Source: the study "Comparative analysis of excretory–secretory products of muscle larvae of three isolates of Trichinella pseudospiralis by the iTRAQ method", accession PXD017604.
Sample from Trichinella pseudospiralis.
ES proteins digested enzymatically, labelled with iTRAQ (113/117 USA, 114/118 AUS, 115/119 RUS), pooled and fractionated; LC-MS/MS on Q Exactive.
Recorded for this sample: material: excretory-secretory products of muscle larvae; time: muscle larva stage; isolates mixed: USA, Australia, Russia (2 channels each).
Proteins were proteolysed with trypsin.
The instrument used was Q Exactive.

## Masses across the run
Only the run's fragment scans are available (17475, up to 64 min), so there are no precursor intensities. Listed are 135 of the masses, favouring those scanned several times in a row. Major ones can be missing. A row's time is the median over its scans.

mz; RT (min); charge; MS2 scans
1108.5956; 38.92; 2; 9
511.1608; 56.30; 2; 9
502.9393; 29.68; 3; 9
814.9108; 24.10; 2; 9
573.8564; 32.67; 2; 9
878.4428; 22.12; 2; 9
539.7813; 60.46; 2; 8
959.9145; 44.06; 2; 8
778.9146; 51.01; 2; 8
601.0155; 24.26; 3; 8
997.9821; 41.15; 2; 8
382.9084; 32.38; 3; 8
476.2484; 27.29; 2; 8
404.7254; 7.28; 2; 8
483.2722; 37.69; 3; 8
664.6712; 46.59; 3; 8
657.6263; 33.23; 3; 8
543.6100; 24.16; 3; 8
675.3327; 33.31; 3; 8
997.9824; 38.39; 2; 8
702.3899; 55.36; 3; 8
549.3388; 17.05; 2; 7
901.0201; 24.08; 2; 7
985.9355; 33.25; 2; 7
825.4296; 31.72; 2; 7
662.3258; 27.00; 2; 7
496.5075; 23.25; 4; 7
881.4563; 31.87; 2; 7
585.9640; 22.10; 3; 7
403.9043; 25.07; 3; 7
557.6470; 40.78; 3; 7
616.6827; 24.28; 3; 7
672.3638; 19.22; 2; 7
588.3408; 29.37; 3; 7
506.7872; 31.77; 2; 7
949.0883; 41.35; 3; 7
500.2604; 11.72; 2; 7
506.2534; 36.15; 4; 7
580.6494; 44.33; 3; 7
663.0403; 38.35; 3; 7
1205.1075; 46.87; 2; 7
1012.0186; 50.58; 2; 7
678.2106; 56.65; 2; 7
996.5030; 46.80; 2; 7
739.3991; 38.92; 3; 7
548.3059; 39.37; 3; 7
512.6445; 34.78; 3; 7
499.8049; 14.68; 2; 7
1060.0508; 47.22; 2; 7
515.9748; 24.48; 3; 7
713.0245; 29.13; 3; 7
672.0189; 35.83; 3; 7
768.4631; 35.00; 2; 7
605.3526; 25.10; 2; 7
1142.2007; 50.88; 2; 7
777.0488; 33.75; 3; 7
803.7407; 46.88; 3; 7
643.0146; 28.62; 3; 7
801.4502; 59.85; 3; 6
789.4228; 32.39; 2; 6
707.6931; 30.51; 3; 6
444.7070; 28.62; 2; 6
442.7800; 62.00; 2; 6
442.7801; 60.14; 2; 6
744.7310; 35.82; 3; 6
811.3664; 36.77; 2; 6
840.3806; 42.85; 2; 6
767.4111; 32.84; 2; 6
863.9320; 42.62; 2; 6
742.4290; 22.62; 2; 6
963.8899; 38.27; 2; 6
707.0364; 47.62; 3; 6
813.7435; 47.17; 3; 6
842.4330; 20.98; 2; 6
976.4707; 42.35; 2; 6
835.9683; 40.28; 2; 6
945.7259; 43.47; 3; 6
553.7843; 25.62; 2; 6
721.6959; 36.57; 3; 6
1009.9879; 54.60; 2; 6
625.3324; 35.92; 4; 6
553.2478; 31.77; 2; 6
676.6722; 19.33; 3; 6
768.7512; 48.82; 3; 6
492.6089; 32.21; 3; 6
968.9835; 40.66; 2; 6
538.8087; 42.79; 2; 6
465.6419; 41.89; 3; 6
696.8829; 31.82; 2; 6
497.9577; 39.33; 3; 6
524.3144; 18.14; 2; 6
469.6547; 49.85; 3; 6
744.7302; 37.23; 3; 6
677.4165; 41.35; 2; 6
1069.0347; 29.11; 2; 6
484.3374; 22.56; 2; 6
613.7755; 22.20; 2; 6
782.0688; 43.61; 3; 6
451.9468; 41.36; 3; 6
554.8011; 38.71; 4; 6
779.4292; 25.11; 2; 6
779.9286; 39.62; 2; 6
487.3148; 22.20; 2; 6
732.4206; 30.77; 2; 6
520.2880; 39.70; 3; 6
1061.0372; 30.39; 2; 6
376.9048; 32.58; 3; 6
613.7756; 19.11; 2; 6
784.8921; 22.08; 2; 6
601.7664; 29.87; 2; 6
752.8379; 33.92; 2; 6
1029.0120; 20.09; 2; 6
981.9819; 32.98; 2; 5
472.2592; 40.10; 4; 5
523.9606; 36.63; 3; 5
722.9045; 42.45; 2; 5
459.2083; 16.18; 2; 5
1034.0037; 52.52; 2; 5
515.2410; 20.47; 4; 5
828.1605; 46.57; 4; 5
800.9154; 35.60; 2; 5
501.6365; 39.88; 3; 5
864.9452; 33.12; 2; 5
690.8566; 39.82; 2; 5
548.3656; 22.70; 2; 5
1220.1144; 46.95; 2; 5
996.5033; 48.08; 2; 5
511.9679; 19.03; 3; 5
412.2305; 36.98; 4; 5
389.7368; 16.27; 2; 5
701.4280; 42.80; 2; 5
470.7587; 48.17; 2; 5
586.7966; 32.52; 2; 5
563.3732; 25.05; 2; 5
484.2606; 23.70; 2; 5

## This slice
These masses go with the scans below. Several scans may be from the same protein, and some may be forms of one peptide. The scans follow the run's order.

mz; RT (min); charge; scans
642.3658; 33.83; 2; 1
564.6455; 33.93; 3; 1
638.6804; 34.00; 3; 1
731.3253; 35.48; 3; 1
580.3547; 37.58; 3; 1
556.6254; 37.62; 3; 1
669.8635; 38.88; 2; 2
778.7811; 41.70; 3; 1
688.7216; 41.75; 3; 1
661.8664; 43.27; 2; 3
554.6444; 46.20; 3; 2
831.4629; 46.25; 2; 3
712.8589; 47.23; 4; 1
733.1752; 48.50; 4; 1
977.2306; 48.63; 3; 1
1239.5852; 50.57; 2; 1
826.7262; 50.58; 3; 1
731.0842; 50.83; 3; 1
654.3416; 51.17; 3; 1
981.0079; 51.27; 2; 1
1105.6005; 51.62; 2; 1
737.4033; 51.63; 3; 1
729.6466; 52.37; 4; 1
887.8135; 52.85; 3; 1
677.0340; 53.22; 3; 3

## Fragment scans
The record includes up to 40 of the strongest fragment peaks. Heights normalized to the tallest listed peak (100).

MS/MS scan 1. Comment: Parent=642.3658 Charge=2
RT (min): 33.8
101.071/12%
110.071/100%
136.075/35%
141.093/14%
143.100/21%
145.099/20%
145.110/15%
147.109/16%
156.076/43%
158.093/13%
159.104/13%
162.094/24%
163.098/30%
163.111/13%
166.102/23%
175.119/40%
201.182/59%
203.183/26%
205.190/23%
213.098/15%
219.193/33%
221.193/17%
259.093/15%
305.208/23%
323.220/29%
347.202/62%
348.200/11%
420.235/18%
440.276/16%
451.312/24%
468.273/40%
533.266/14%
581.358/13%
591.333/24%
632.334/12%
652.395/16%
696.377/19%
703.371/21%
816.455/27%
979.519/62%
Identified fragments: imm(Y) 136.075, y1-NH3 158.093, y1 175.119, y3 347.202, a1 440.276, b1 468.273, y5 533.266, b2 581.358, y6 632.334, b3 652.395, y7 703.371, y8 816.455
Putative peptide: (+304.21)-YIAVADATR (confident)
From: Actin-interacting protein 1 (flr, A0A0V0Y3Z2)

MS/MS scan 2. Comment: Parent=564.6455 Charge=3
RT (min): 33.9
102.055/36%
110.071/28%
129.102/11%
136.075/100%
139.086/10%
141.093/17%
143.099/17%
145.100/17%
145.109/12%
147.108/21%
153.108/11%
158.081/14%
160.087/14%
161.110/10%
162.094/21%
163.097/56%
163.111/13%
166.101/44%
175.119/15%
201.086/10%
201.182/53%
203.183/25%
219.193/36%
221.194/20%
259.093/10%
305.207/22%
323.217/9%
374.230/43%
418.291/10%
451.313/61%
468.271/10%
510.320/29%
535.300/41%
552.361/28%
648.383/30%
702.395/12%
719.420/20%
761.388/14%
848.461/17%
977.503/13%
Identified fragments: imm(E) 102.055, imm(Y) 136.075, y1 451.313, b2 535.300, y2 552.361, b3 648.383, b4 719.420, b5 848.461, b6 977.503
Putative peptide: (+304.21)-TELAEEYTK(+304.21) (confident)
From: E2 ubiquitin-conjugating enzyme (Ube2l3, A0A0V1EU65)

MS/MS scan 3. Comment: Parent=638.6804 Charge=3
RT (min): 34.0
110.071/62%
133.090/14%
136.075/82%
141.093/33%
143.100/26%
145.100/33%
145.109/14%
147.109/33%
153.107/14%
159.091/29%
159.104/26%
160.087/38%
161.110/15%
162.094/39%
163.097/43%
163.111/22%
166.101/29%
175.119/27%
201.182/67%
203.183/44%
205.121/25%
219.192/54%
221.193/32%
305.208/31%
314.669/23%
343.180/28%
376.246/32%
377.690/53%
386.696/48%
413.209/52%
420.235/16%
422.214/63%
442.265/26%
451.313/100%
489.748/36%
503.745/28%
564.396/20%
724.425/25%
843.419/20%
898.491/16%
Identified fragments: imm(H) 110.071, imm(Y) 136.075, imm(W) 159.091, cleaved tag 305.208, b3++ 314.669, b4++ 343.180, b1 376.246, b5-H2O++ 377.690, b5++ 386.696, b6-H2O++ 413.209, b6++ 422.214, y1 451.313, b7++ 503.745, y3 724.425, b6 843.419
Putative peptide: (+304.21)-AHDGSAYALSWK(+304.21) (confident)
From: Actin-interacting protein 1 (flr, A0A0V0Y3Z2)

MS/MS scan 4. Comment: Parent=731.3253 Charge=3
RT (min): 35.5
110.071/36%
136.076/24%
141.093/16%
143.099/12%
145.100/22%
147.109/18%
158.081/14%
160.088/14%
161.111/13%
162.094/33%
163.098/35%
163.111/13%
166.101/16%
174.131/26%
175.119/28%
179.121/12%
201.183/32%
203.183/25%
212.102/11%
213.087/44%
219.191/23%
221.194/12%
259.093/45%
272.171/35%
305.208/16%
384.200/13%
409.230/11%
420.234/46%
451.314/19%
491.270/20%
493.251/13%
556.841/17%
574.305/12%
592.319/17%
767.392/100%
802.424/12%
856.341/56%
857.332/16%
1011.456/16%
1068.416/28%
Identified fragments: imm(H) 110.071, y1 175.119, int(PN) 212.102, int(DP) 213.087, y2 272.171, cleaved tag 305.208, y6++ 384.200, y3 409.230, b1 420.234, b2 491.270, b3-H2O 574.305, b3 592.319, y6 767.392, b5 856.341, y8 1011.456, b7 1068.416
Putative peptide: (+304.21)-DATC(+45.99)DPDIEDPNFHPR (confident)
From: ADP-ribose pyrophosphatase, mitochondrial (NUDT9, A0A0V1EB32)

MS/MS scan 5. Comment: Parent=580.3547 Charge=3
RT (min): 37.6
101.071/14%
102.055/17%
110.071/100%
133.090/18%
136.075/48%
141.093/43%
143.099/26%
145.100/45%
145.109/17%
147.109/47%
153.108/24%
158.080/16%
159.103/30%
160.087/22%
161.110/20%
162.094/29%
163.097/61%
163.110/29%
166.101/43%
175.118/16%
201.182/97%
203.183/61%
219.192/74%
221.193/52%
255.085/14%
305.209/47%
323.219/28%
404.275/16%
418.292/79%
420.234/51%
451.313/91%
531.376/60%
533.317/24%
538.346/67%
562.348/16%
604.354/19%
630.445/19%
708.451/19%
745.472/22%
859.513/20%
Identified fragments: cleaved tag 305.209, b1 418.292, y1 451.313, b2 531.376, y2 538.346, b3 630.445, y4 708.451, b4 745.472, b5 859.513
Putative peptide: (+304.21)-ILVDNATGISK(+304.21) (confident)
From: ELAV-like protein 3 (elavl3, A0A0V1JKP7)

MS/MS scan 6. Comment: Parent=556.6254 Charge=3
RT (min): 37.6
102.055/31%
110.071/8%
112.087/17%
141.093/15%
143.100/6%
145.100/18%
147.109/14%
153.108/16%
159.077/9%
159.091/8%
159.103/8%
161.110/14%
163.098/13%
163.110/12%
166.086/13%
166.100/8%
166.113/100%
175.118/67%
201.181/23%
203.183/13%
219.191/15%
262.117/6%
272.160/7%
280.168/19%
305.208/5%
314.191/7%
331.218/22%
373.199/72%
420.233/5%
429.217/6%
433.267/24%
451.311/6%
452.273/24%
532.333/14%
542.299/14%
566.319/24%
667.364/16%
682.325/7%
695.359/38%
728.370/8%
Identified fragments: imm(E) 102.055, imm(R-NH3) 112.087, y2++ 166.113, y1 175.118, y4++ 280.168, y2-NH3 314.191, y2 331.218, y6++ 373.199, y3-NH3 429.217, b1 452.273, y4-NH3 542.299, b2 566.319, a3 667.364, b3 695.359, y6-NH3 728.370
Putative peptide: (+304.21)-FNEIDGELDRR (confident)
From: Mitochondrial-processing peptidase subunit alpha (PMPCA, A0A0V1E1W2)

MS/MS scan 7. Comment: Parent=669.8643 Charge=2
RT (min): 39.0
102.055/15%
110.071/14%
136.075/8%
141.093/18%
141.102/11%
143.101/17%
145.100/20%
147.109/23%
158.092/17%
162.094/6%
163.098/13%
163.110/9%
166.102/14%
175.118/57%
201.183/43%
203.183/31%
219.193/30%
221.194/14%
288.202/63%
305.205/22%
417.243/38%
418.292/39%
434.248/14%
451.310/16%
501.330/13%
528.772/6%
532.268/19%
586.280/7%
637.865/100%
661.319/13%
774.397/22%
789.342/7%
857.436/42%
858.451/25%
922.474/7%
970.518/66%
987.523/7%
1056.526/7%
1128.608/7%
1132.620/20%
Identified fragments: imm(E) 102.055, y1-NH3 158.092, y1 175.118, y2 288.202, y3 417.243, b1 418.292, b2-CH4SO 501.330, y4 532.268, precursor-CH4SO++ 637.865, y5 661.319, y6 774.397, y7-CH4SO 857.436, b5 922.474, b6-CH4SO 987.523
Putative peptide: (+304.21)-LM(+15.99)IEDELR (confident)
From: Uncharacterized protein (T4D_87, A0A0V0YDE4)

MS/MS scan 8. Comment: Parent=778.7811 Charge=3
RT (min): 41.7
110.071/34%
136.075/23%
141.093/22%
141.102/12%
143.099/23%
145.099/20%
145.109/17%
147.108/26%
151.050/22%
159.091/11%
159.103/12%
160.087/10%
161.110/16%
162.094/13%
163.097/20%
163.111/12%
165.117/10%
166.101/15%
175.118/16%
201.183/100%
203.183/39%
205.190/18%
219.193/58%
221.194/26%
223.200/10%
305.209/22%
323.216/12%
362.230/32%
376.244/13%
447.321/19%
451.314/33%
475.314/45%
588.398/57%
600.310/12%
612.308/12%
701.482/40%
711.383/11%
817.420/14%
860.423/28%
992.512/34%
Identified fragments: imm(Y) 136.075, cleaved tag 305.209, b1 362.230, a2 447.321, y1 451.314, b2 475.314, b3 588.398, y2 600.310, b4 701.482, y6++ 711.383, y8++ 817.420, y4 860.423
Putative peptide: (+304.21)-GLLLPDK(+304.21)EPYC(+45.99)K(+304.21) (confident)
From: E2 ubiquitin-conjugating enzyme (Ube2l3, A0A0V1EU65)

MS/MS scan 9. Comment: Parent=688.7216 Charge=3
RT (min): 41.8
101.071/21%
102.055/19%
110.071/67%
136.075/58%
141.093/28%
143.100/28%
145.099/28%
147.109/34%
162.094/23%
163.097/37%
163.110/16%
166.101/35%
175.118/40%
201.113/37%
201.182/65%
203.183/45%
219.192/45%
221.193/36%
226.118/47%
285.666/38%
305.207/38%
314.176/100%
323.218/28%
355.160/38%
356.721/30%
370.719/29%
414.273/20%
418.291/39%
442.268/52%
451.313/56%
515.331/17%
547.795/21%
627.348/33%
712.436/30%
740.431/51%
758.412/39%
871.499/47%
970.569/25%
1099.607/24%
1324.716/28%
Identified fragments: imm(Q) 101.071, imm(E) 102.055, imm(H) 110.071, y1 175.118, int(PQ) 226.118, b2++ 285.666, b3++ 314.176, int(PQE) 355.160, b4++ 370.719, a1 414.273, b1 442.268, y4 515.331, b7++ 547.795, b3 627.348, a4 712.436, b4 740.431, y6 758.412, y7 871.499, y8 970.569, y9 1099.607, y11 1324.716
Putative peptide: (+304.21)-HQGLPQEVLNENLLR (confident)
From: Alpha-S1-casein (CSN1S1, P02662, Bos taurus), a common contaminant

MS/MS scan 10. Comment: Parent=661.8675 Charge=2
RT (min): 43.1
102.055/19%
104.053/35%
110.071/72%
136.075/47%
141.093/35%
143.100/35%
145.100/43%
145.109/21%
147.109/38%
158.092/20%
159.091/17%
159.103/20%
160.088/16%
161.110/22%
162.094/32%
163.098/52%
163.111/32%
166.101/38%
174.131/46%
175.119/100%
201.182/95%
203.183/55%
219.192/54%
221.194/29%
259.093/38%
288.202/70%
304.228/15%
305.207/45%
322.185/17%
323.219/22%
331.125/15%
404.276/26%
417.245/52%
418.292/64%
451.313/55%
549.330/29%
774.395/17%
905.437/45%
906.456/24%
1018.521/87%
Relative to scan 7, the neutral mass is about 15.99 Da lighter. Recurring here: that scan's b1, y1, y2, y3 and y6.
Identified fragments: imm(E) 102.055, imm(M) 104.053, y1-NH3 158.092, y1 175.119, y2 288.202, y3 417.245, b1 418.292, b2 549.330, y6 774.395, y7 905.437
Putative peptide: (+304.21)-LMIEDELR (leaning)
From: Uncharacterized protein (T4D_87, A0A0V0YDE4), if the peptide is right

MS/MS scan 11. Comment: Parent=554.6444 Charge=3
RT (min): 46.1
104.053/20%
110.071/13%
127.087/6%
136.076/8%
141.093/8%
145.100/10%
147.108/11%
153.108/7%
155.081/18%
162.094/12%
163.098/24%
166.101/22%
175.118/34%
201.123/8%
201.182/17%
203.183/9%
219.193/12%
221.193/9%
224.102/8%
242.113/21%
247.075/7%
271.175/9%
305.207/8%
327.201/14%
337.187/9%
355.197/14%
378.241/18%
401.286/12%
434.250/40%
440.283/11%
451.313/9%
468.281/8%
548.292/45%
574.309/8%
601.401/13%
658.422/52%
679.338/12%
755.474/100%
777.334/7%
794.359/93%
Identified fragments: imm(M) 104.053, int(PG-CO) 127.087, int(PG) 155.081, y1 175.118, int(SI) 201.123, int(PGS-H2O) 224.102, int(PGS) 242.113, int(MD) 247.075, y2-NH3 271.175, int(IPGS) 355.197, y7++ 378.241, y3 401.286, b1 434.250, int(PGSIL) 468.281, b2 548.292, y5 601.401, y6 658.422, b3 679.338, y7 755.474, b4-NH3 777.334, b4 794.359
Putative peptide: (+304.21)-ENMDIPGSILIR (confident)
From: Uncharacterized protein (T4D_87, A0A0V0YDE4)

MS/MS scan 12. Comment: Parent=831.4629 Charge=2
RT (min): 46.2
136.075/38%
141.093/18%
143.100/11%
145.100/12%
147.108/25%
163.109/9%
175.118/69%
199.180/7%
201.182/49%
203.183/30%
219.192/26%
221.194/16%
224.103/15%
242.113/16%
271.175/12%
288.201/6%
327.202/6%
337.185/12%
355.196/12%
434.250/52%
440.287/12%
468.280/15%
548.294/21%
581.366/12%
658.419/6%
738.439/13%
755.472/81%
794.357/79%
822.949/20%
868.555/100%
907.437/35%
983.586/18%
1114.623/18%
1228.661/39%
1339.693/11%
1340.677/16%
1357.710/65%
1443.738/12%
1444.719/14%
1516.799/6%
The same neutral mass as scan 11, at another charge and at about the same time. Recurring here: scan 11's b1, b2, b4, y1, y6 and y7.
Identified fragments: y1 175.118, int(PGS-H2O) 224.103, int(PGS) 242.113, y2-NH3 271.175, y2 288.201, int(IPGS) 355.196, b1 434.250, int(PGSIL) 468.280, b2 548.294, y6 658.419, y7-NH3 738.439, y7 755.472, b4 794.357, precursor-NH3++ 822.949, y8 868.555, b5 907.437, y9 983.586, y10 1114.623, y11 1228.661
Putative peptide: (+304.21)-ENMDIPGSILIR (confident)
From: Uncharacterized protein (T4D_87, A0A0V0YDE4)

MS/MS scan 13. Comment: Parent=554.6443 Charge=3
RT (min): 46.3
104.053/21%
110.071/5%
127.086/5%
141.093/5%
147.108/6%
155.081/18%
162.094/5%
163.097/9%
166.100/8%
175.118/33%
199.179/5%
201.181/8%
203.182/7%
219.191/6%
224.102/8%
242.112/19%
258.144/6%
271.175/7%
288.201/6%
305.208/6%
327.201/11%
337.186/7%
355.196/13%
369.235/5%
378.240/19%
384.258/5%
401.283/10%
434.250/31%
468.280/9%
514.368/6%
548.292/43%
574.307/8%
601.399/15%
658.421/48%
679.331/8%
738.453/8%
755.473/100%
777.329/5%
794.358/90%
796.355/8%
Same neutral mass as scan 12, in a different charge state and at about the same time. Shared peaks include scan 12's b1, b2, b4, y1, y2, y6 and y7.
Identified fragments: imm(M) 104.053, int(PG-CO) 127.086, int(PG) 155.081, y1 175.118, int(PGS-H2O) 224.102, int(PGS) 242.112, int(GSI) 258.144, y2-NH3 271.175, y2 288.201, cleaved tag 305.208, int(IPGS) 355.196, y7-H2O++ 369.235, y7++ 378.240, y3-NH3 384.258, y3 401.283, b1 434.250, int(PGSIL) 468.280, y4 514.368, b2 548.292, y5 601.399, y6 658.421, b3 679.331, y7-NH3 738.453, y7 755.473, b4-NH3 777.329, b4 794.358
Putative peptide: (+304.21)-ENMDIPGSILIR (confident)
From: Uncharacterized protein (T4D_87, A0A0V0YDE4)

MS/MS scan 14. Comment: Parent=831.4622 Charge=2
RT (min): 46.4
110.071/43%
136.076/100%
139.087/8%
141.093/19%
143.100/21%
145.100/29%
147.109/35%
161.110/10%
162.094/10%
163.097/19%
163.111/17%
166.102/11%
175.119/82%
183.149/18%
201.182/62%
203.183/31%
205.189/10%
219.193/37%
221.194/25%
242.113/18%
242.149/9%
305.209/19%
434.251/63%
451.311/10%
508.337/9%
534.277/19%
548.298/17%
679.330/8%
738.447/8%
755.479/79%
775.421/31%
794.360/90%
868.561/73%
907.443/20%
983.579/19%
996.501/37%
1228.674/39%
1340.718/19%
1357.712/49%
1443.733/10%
Same neutral mass as scan 13, at another charge and at about the same time. Recurring here: that scan's b1, b2, b3, b4, y1 and y7.
Identified fragments: y1 175.119, int(PGS) 242.113, cleaved tag 305.209, b1 434.251, b2 548.298, b3 679.330, y7-NH3 738.447, y7 755.479, b4 794.360, y8 868.561, b5 907.443, y9 983.579, y11 1228.674, b10-NH3 1357.712
Putative peptide: (+304.21)-ENMDIPGSILIR (confident)
From: Uncharacterized protein (T4D_87, A0A0V0YDE4)

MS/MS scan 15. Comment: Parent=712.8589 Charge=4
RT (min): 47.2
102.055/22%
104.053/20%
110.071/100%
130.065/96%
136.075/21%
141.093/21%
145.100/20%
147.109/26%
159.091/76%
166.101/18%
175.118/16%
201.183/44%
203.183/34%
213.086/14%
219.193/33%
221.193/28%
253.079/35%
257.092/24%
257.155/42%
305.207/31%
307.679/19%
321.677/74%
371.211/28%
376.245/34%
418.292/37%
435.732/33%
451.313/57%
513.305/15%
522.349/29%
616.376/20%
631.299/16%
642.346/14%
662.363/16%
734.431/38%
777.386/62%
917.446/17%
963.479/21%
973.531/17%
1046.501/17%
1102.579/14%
Identified fragments: imm(E) 102.055, imm(M) 104.053, imm(H) 110.071, imm(W) 159.091, b1 418.292, y1 451.313, y2 522.349, b3 662.363, y4 734.431, b4 777.386, b5 963.479, b6-H2O 1046.501
Putative peptide: (+304.21)-LEDDWTMTEPLHINDPDAK(+304.21) (fairly confident)
From: Calreticulin (CALR, A0A0V0Y9M3)

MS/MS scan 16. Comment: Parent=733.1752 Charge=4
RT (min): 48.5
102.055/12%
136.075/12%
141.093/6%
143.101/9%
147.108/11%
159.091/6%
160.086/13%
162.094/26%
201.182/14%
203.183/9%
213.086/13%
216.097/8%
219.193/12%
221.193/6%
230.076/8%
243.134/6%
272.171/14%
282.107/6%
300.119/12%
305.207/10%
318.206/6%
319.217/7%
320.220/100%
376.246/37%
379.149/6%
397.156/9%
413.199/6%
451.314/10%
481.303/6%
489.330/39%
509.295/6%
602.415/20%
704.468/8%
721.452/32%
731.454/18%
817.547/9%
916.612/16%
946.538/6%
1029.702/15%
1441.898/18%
Identified fragments: imm(E) 102.055, int(PD) 213.086, int(TN) 216.097, int(GGD) 230.076, int(LE) 243.134, y2 272.171, int(PDS-H2O) 282.107, int(PDS) 300.119, b1 376.246, int(IPDS) 413.199, y10+++ 481.303, b2 489.330, b3 602.415, y3 704.468, y10++ 721.452, b4 731.454, y4 817.547, y5 916.612, b6 946.538, y6 1029.702, y10 1441.898
Putative peptide: (+304.21)-AILETNAEGGDIPDSIIVLK(+304.21)PR (confident)
From: Uncharacterized protein (T4D_87, A0A0V0YDE4)

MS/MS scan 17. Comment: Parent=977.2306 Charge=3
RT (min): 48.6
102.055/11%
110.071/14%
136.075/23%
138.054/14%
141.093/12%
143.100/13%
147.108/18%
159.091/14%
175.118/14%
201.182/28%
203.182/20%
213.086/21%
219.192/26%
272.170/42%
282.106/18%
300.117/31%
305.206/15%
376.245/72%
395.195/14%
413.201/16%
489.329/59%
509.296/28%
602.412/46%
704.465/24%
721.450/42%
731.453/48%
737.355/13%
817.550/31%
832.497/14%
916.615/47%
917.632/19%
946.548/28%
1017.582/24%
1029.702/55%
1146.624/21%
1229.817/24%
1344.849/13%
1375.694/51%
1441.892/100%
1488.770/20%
Same neutral mass as scan 16, at another charge and at about the same time. The peaks in common include that scan's b6, y2, y3, y4, y5, y6, y10 and y10++.
Identified fragments: imm(E) 102.055, y1 175.118, int(PD) 213.086, y2 272.170, int(PDS-H2O) 282.106, int(PDS) 300.117, b1 376.245, int(IPDS) 413.201, b2 489.329, b3 602.412, y3 704.465, y10++ 721.450, b4 731.453, y4 817.550, b5 832.497, y5 916.615, b6 946.548, b7 1017.582, y6 1029.702, b8 1146.624, y8 1229.817, y9 1344.849, b11 1375.694, y10 1441.892, b12 1488.770
Putative peptide: (+304.21)-AILETNAEGGDIPDSIIVLK(+304.21)PR (confident)
From: Uncharacterized protein (T4D_87, A0A0V0YDE4)

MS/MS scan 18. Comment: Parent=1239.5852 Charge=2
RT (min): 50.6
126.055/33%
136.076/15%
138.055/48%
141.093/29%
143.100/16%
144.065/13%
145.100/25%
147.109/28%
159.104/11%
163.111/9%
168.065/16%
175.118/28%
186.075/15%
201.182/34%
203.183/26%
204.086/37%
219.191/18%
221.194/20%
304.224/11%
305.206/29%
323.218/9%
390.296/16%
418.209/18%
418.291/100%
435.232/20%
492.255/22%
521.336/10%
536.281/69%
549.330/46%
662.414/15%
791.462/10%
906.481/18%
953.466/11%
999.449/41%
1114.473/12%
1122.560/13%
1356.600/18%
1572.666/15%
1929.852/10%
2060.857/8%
Identified fragments: imm(Y) 136.076, y1 175.118, a1 390.296, y3-NH3 418.209, b1 418.291, y3 435.232, a2 521.336, y4 536.281, b2 549.330, b3 662.414, b4 791.462, b5 906.481, y8 999.449, y9 1114.473, b7 1122.560, y11 1356.600, y13 1572.666, y16 1929.852, y17 2060.857
Putative peptide: (+304.21)-LMLEDTDLEDFNSDTPYR (confident)
From: Calreticulin (CALR, A0A0V0Y9M3)

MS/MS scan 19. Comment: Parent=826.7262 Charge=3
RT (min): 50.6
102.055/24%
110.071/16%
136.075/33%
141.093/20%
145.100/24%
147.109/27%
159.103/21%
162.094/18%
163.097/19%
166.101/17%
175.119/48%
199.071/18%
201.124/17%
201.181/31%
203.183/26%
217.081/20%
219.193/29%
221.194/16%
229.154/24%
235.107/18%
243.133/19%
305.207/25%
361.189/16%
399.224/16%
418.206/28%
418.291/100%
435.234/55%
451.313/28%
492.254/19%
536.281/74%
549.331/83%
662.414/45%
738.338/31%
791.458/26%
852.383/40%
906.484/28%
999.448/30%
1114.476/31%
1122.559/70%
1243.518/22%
Same neutral mass as scan 18, at another charge and at about the same time. Shared peaks include scan 18's b4, b5, b7, y1, y3, y4, y8 and y9.
Identified fragments: imm(E) 102.055, imm(Y) 136.075, y1 175.119, int(DT-H2O) 199.071, int(DT) 217.081, int(LE) 243.133, y3-NH3 418.206, b1 418.291, y3 435.234, y4 536.281, b2 549.331, b3 662.414, y6 738.338, b4 791.458, y7 852.383, b5 906.484, y8 999.448, y9 1114.476, b7 1122.559, y10 1243.518
Putative peptide: (+304.21)-LMLEDTDLEDFNSDTPYR (confident)
From: Calreticulin (CALR, A0A0V0Y9M3)

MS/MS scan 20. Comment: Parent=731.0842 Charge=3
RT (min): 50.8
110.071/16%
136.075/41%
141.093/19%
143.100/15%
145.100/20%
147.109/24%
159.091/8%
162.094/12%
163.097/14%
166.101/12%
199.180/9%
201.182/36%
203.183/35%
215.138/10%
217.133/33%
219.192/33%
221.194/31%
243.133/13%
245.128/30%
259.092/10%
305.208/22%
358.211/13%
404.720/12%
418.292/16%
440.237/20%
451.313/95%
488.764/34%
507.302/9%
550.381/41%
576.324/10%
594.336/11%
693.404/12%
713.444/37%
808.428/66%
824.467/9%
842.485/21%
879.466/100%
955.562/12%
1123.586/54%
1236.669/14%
Identified fragments: imm(Y) 136.075, int(IE-CO) 215.138, int(PF-CO) 217.133, int(IE) 243.133, int(PF) 245.128, cleaved tag 305.208, int(PFL) 358.211, y1 451.313, b2 507.302, y2 550.381, b3-H2O 576.324, b3 594.336, b4 693.404, y3 713.444, b5 808.428, y4-H2O 824.467, y4 842.485, b6 879.466, y5 955.562, b8 1123.586, b9 1236.669
Putative peptide: (+304.21)-TTSVDAPFLIEYVK(+304.21) (confident)
From: Mitochondrial-processing peptidase subunit alpha (PMPCA, A0A0V1E1W2)

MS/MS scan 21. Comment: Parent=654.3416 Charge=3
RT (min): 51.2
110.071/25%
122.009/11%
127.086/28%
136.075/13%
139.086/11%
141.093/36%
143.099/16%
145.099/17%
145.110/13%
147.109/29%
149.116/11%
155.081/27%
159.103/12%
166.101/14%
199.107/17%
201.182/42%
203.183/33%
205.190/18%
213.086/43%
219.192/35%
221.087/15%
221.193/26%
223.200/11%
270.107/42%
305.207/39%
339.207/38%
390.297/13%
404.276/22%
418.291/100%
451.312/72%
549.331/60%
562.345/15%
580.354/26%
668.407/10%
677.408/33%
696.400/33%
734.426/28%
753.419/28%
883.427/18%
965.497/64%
Identified fragments: int(GP-CO) 127.086, int(GP) 155.081, int(PD) 213.086, int(GPD) 270.107, cleaved tag 305.207, y3++ 339.207, a1 390.297, b1 418.291, y1 451.312, b2 549.331, y2-H2O 562.345, y2 580.354, a3 668.407, y3 677.408, b3 696.400, y4 734.426, b4 753.419, y5 883.427, b6 965.497
Putative peptide: (+304.21)-IMFGPDIC(+45.99)GPEK(+304.21) (confident)
From: Calreticulin (CALR, A0A0V0Y9M3)

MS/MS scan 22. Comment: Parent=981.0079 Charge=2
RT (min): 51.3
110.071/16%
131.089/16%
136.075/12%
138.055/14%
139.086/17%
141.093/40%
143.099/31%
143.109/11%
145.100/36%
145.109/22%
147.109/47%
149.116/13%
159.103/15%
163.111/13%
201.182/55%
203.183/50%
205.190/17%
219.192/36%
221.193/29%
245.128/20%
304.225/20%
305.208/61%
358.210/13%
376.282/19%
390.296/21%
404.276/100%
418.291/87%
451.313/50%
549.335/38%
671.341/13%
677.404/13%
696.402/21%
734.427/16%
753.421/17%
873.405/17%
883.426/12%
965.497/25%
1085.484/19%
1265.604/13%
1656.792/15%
Same neutral mass as scan 21, at another charge and at about the same time. Recurring here: scan 21's b2, b3, b4, b6, y1, y3, y4 and y5.
Identified fragments: cleaved tag 305.208, a1 390.296, b1 418.291, y1 451.313, b2 549.335, y3 677.404, b3 696.402, y4 734.427, b4 753.421, y5 883.426, b6 965.497, y9 1265.604
Putative peptide: (+304.21)-IMFGPDIC(+45.99)GPEK(+304.21) (confident)
From: Calreticulin (CALR, A0A0V0Y9M3)

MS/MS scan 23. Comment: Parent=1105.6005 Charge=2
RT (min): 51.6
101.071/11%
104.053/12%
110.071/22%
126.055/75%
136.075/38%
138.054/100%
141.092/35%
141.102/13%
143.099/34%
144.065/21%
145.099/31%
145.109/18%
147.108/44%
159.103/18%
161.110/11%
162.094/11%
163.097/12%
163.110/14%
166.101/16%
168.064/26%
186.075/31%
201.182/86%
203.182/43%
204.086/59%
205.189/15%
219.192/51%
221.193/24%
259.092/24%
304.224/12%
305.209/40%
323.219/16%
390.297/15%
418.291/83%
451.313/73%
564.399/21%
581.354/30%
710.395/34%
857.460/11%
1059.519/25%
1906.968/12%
Identified fragments: imm(Q) 101.071, imm(M) 104.053, imm(Y) 136.075, cleaved tag 305.209, a1 390.297, b1 418.291, y1 451.313, y2 564.399, b2 581.354, b3 710.395, b4 857.460, b6 1059.519
Putative peptide: (+304.21)-LYEFSDAGSMQLLK(+304.21) (confident)
From: Actin-interacting protein 1 (flr, A0A0V0Y3Z2)

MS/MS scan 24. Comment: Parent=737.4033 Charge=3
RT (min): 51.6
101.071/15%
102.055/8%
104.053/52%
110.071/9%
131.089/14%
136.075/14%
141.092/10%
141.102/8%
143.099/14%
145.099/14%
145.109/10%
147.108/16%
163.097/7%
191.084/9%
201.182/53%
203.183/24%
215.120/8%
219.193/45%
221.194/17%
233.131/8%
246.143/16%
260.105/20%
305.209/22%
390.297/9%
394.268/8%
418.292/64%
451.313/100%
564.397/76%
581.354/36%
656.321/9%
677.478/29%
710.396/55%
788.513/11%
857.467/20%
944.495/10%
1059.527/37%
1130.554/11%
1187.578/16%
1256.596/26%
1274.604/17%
The same neutral mass as scan 23, at another charge and at about the same time. Shared peaks include scan 23's b1, b2, b3, b4, b6, y1 and y2.
Identified fragments: imm(Q) 101.071, imm(E) 102.055, imm(M) 104.053, imm(Y) 136.075, int(MQ) 260.105, cleaved tag 305.209, a1 390.297, b1 418.292, y1 451.313, y2 564.397, b2 581.354, y3 677.478, b3 710.396, y4-NH3 788.513, b4 857.467, b5 944.495, b6 1059.527, b7 1130.554, b8 1187.578, b9-H2O 1256.596, b9 1274.604
Putative peptide: (+304.21)-LYEFSDAGSMQLLK(+304.21) (confident)
From: Actin-interacting protein 1 (flr, A0A0V0Y3Z2)

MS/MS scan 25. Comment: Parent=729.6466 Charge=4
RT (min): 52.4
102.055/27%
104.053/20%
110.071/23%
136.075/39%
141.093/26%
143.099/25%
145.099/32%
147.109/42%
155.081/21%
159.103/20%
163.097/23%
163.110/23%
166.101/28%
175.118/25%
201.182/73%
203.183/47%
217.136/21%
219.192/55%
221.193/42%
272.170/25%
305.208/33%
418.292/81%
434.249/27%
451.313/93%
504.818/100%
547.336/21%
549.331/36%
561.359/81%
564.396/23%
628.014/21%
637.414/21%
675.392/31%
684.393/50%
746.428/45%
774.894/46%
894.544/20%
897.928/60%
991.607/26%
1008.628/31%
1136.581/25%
Identified fragments: imm(E) 102.055, imm(M) 104.053, int(PG) 155.081, y1 175.118, y2 272.170, b1 418.292, y9++ 504.818, b2 549.331, y10++ 561.359, y5-NH3 637.414, y12-H2O++ 675.392, y12++ 684.393, b10++ 774.894, y8-NH3 894.544, b12++ 897.928, y9-NH3 991.607, y9 1008.628
Putative peptide: (+304.21)-LMIEDELREN(+0.98)MDIPGSILIRPR (fairly confident)
From: Uncharacterized protein (T4D_87, A0A0V0YDE4)

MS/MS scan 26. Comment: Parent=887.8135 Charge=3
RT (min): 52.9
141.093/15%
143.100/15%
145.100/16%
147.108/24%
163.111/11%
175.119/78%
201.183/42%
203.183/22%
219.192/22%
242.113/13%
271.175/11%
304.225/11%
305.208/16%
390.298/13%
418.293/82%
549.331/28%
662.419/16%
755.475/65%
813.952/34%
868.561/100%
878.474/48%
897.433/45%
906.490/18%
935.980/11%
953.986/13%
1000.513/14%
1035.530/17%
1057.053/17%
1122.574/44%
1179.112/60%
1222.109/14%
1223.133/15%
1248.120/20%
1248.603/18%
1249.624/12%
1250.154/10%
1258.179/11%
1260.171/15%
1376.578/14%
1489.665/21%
Compared with scan 12, this peptide measures about 999.51 Da heavier. The peaks in common include that scan's y1, y7 and y8.
Identified fragments: y1 175.119, int(PGS) 242.113, y2-NH3 271.175, a1 390.298, b1 418.293, b2 549.331, b3 662.419, y7 755.475, y14++ 813.952, y8 868.561, y15++ 878.474, b12++ 897.433, b5 906.490, y16++ 935.980, b13++ 953.986, y17++ 1000.513, b6 1035.530, y18++ 1057.053, y19++ 1122.574, b18-NH3++ 1179.112
Putative peptide: (+304.21)-LMIEDELRENMDIPGSILIR (fairly confident)
From: Uncharacterized protein (T4D_87, A0A0V0YDE4)

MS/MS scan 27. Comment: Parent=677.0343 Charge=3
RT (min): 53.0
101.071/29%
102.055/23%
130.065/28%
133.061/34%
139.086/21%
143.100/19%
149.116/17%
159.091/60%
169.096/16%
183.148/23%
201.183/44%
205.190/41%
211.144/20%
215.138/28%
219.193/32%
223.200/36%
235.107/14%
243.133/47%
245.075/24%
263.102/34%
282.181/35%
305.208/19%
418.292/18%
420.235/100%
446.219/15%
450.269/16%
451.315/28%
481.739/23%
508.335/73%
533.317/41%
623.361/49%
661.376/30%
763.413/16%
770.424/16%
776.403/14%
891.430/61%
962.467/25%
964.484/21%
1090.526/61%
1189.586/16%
Identified fragments: imm(Q) 101.071, imm(E) 102.055, imm(W) 159.091, cleaved tag 305.208, b1 420.235, y1 451.315, b2 533.317, b3 661.376, b4 776.403
Putative peptide: (+304.21)-DIQDNM(+15.99)IELWK(+304.21) (tentative)
From: Protein maternal effect lethal 26 (mel-26, A0A0V1HHY8), if the peptide is right

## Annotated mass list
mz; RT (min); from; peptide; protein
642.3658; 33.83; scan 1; (+304.21)-YIAVADATR; flr
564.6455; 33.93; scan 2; (+304.21)-TELAEEYTK(+304.21); Ube2l3
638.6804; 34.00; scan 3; (+304.21)-AHDGSAYALSWK(+304.21); flr
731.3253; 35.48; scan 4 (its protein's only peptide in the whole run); (+304.21)-DATC(+45.99)DPDIEDPNFHPR; NUDT9 (rests on one peptide)
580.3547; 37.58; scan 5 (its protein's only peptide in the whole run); (+304.21)-ILVDNATGISK(+304.21); elavl3 (rests on one peptide)
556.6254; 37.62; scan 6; (+304.21)-FNEIDGELDRR; PMPCA
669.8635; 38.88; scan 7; (+304.21)-LM(+15.99)IEDELR; Uncharacterized protein (A0A0V0YDE4)
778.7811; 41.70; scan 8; (+304.21)-GLLLPDK(+304.21)EPYC(+45.99)K(+304.21); Ube2l3
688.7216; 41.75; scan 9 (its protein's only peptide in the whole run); (+304.21)-HQGLPQEVLNENLLR; CSN1S1 of Bos taurus, a contaminant (rests on one peptide)
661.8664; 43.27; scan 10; (+304.21)-LMIEDELR (uncertain); Uncharacterized protein (A0A0V0YDE4), if the peptide is right
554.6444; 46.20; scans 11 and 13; (+304.21)-ENMDIPGSILIR; Uncharacterized protein (A0A0V0YDE4)
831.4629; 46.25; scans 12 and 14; (+304.21)-ENMDIPGSILIR; Uncharacterized protein (A0A0V0YDE4)
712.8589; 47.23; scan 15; (+304.21)-LEDDWTMTEPLHINDPDAK(+304.21); CALR
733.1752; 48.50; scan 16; (+304.21)-AILETNAEGGDIPDSIIVLK(+304.21)PR; Uncharacterized protein (A0A0V0YDE4)
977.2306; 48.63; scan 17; (+304.21)-AILETNAEGGDIPDSIIVLK(+304.21)PR; Uncharacterized protein (A0A0V0YDE4)
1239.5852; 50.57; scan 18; (+304.21)-LMLEDTDLEDFNSDTPYR; CALR
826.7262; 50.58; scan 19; (+304.21)-LMLEDTDLEDFNSDTPYR; CALR
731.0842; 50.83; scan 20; (+304.21)-TTSVDAPFLIEYVK(+304.21); PMPCA
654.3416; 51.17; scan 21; (+304.21)-IMFGPDIC(+45.99)GPEK(+304.21); CALR
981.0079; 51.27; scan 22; (+304.21)-IMFGPDIC(+45.99)GPEK(+304.21); CALR
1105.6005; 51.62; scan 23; (+304.21)-LYEFSDAGSMQLLK(+304.21); flr
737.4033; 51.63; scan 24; (+304.21)-LYEFSDAGSMQLLK(+304.21); flr
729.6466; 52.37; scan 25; (+304.21)-LMIEDELREN(+0.98)MDIPGSILIRPR; Uncharacterized protein (A0A0V0YDE4)
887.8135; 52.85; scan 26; (+304.21)-LMIEDELRENMDIPGSILIR; Uncharacterized protein (A0A0V0YDE4)
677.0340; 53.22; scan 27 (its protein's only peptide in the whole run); (+304.21)-DIQDNM(+15.99)IELWK(+304.21) (only a guess); mel-26, if the peptide is right (rests on one peptide)

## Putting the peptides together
- Scans 1, 3, 23 and 24: 3 peptides of Actin-interacting protein 1 (flr, A0A0V0Y3Z2). These scans cover residues 240-251, 475-488 and 507-515 of its 649 residues.
- Scans 2 and 8: 2 peptides of E2 ubiquitin-conjugating enzyme (Ube2l3, A0A0V1EU65). These scans cover residues 49-60 and 135-143 of its 166 residues.
- Scans 6 and 20: 2 peptides of Mitochondrial-processing peptidase subunit alpha (PMPCA, A0A0V1E1W2). These scans cover residues 200-210 and 270-283 of its 1019 residues.
- Scans 7, 11, 12, 13, 14, 16, 17, 25 and 26: 5 peptides of Uncharacterized protein (T4D_87, A0A0V0YDE4). These scans cover residues 36-57 and 97-118 of its 138 residues. Scan 10 may belong here too.
- Scans 15, 18, 19, 21 and 22: 3 peptides of Calreticulin (CALR, A0A0V0Y9M3). These scans cover residues 158-187 and 242-260 of its 454 residues.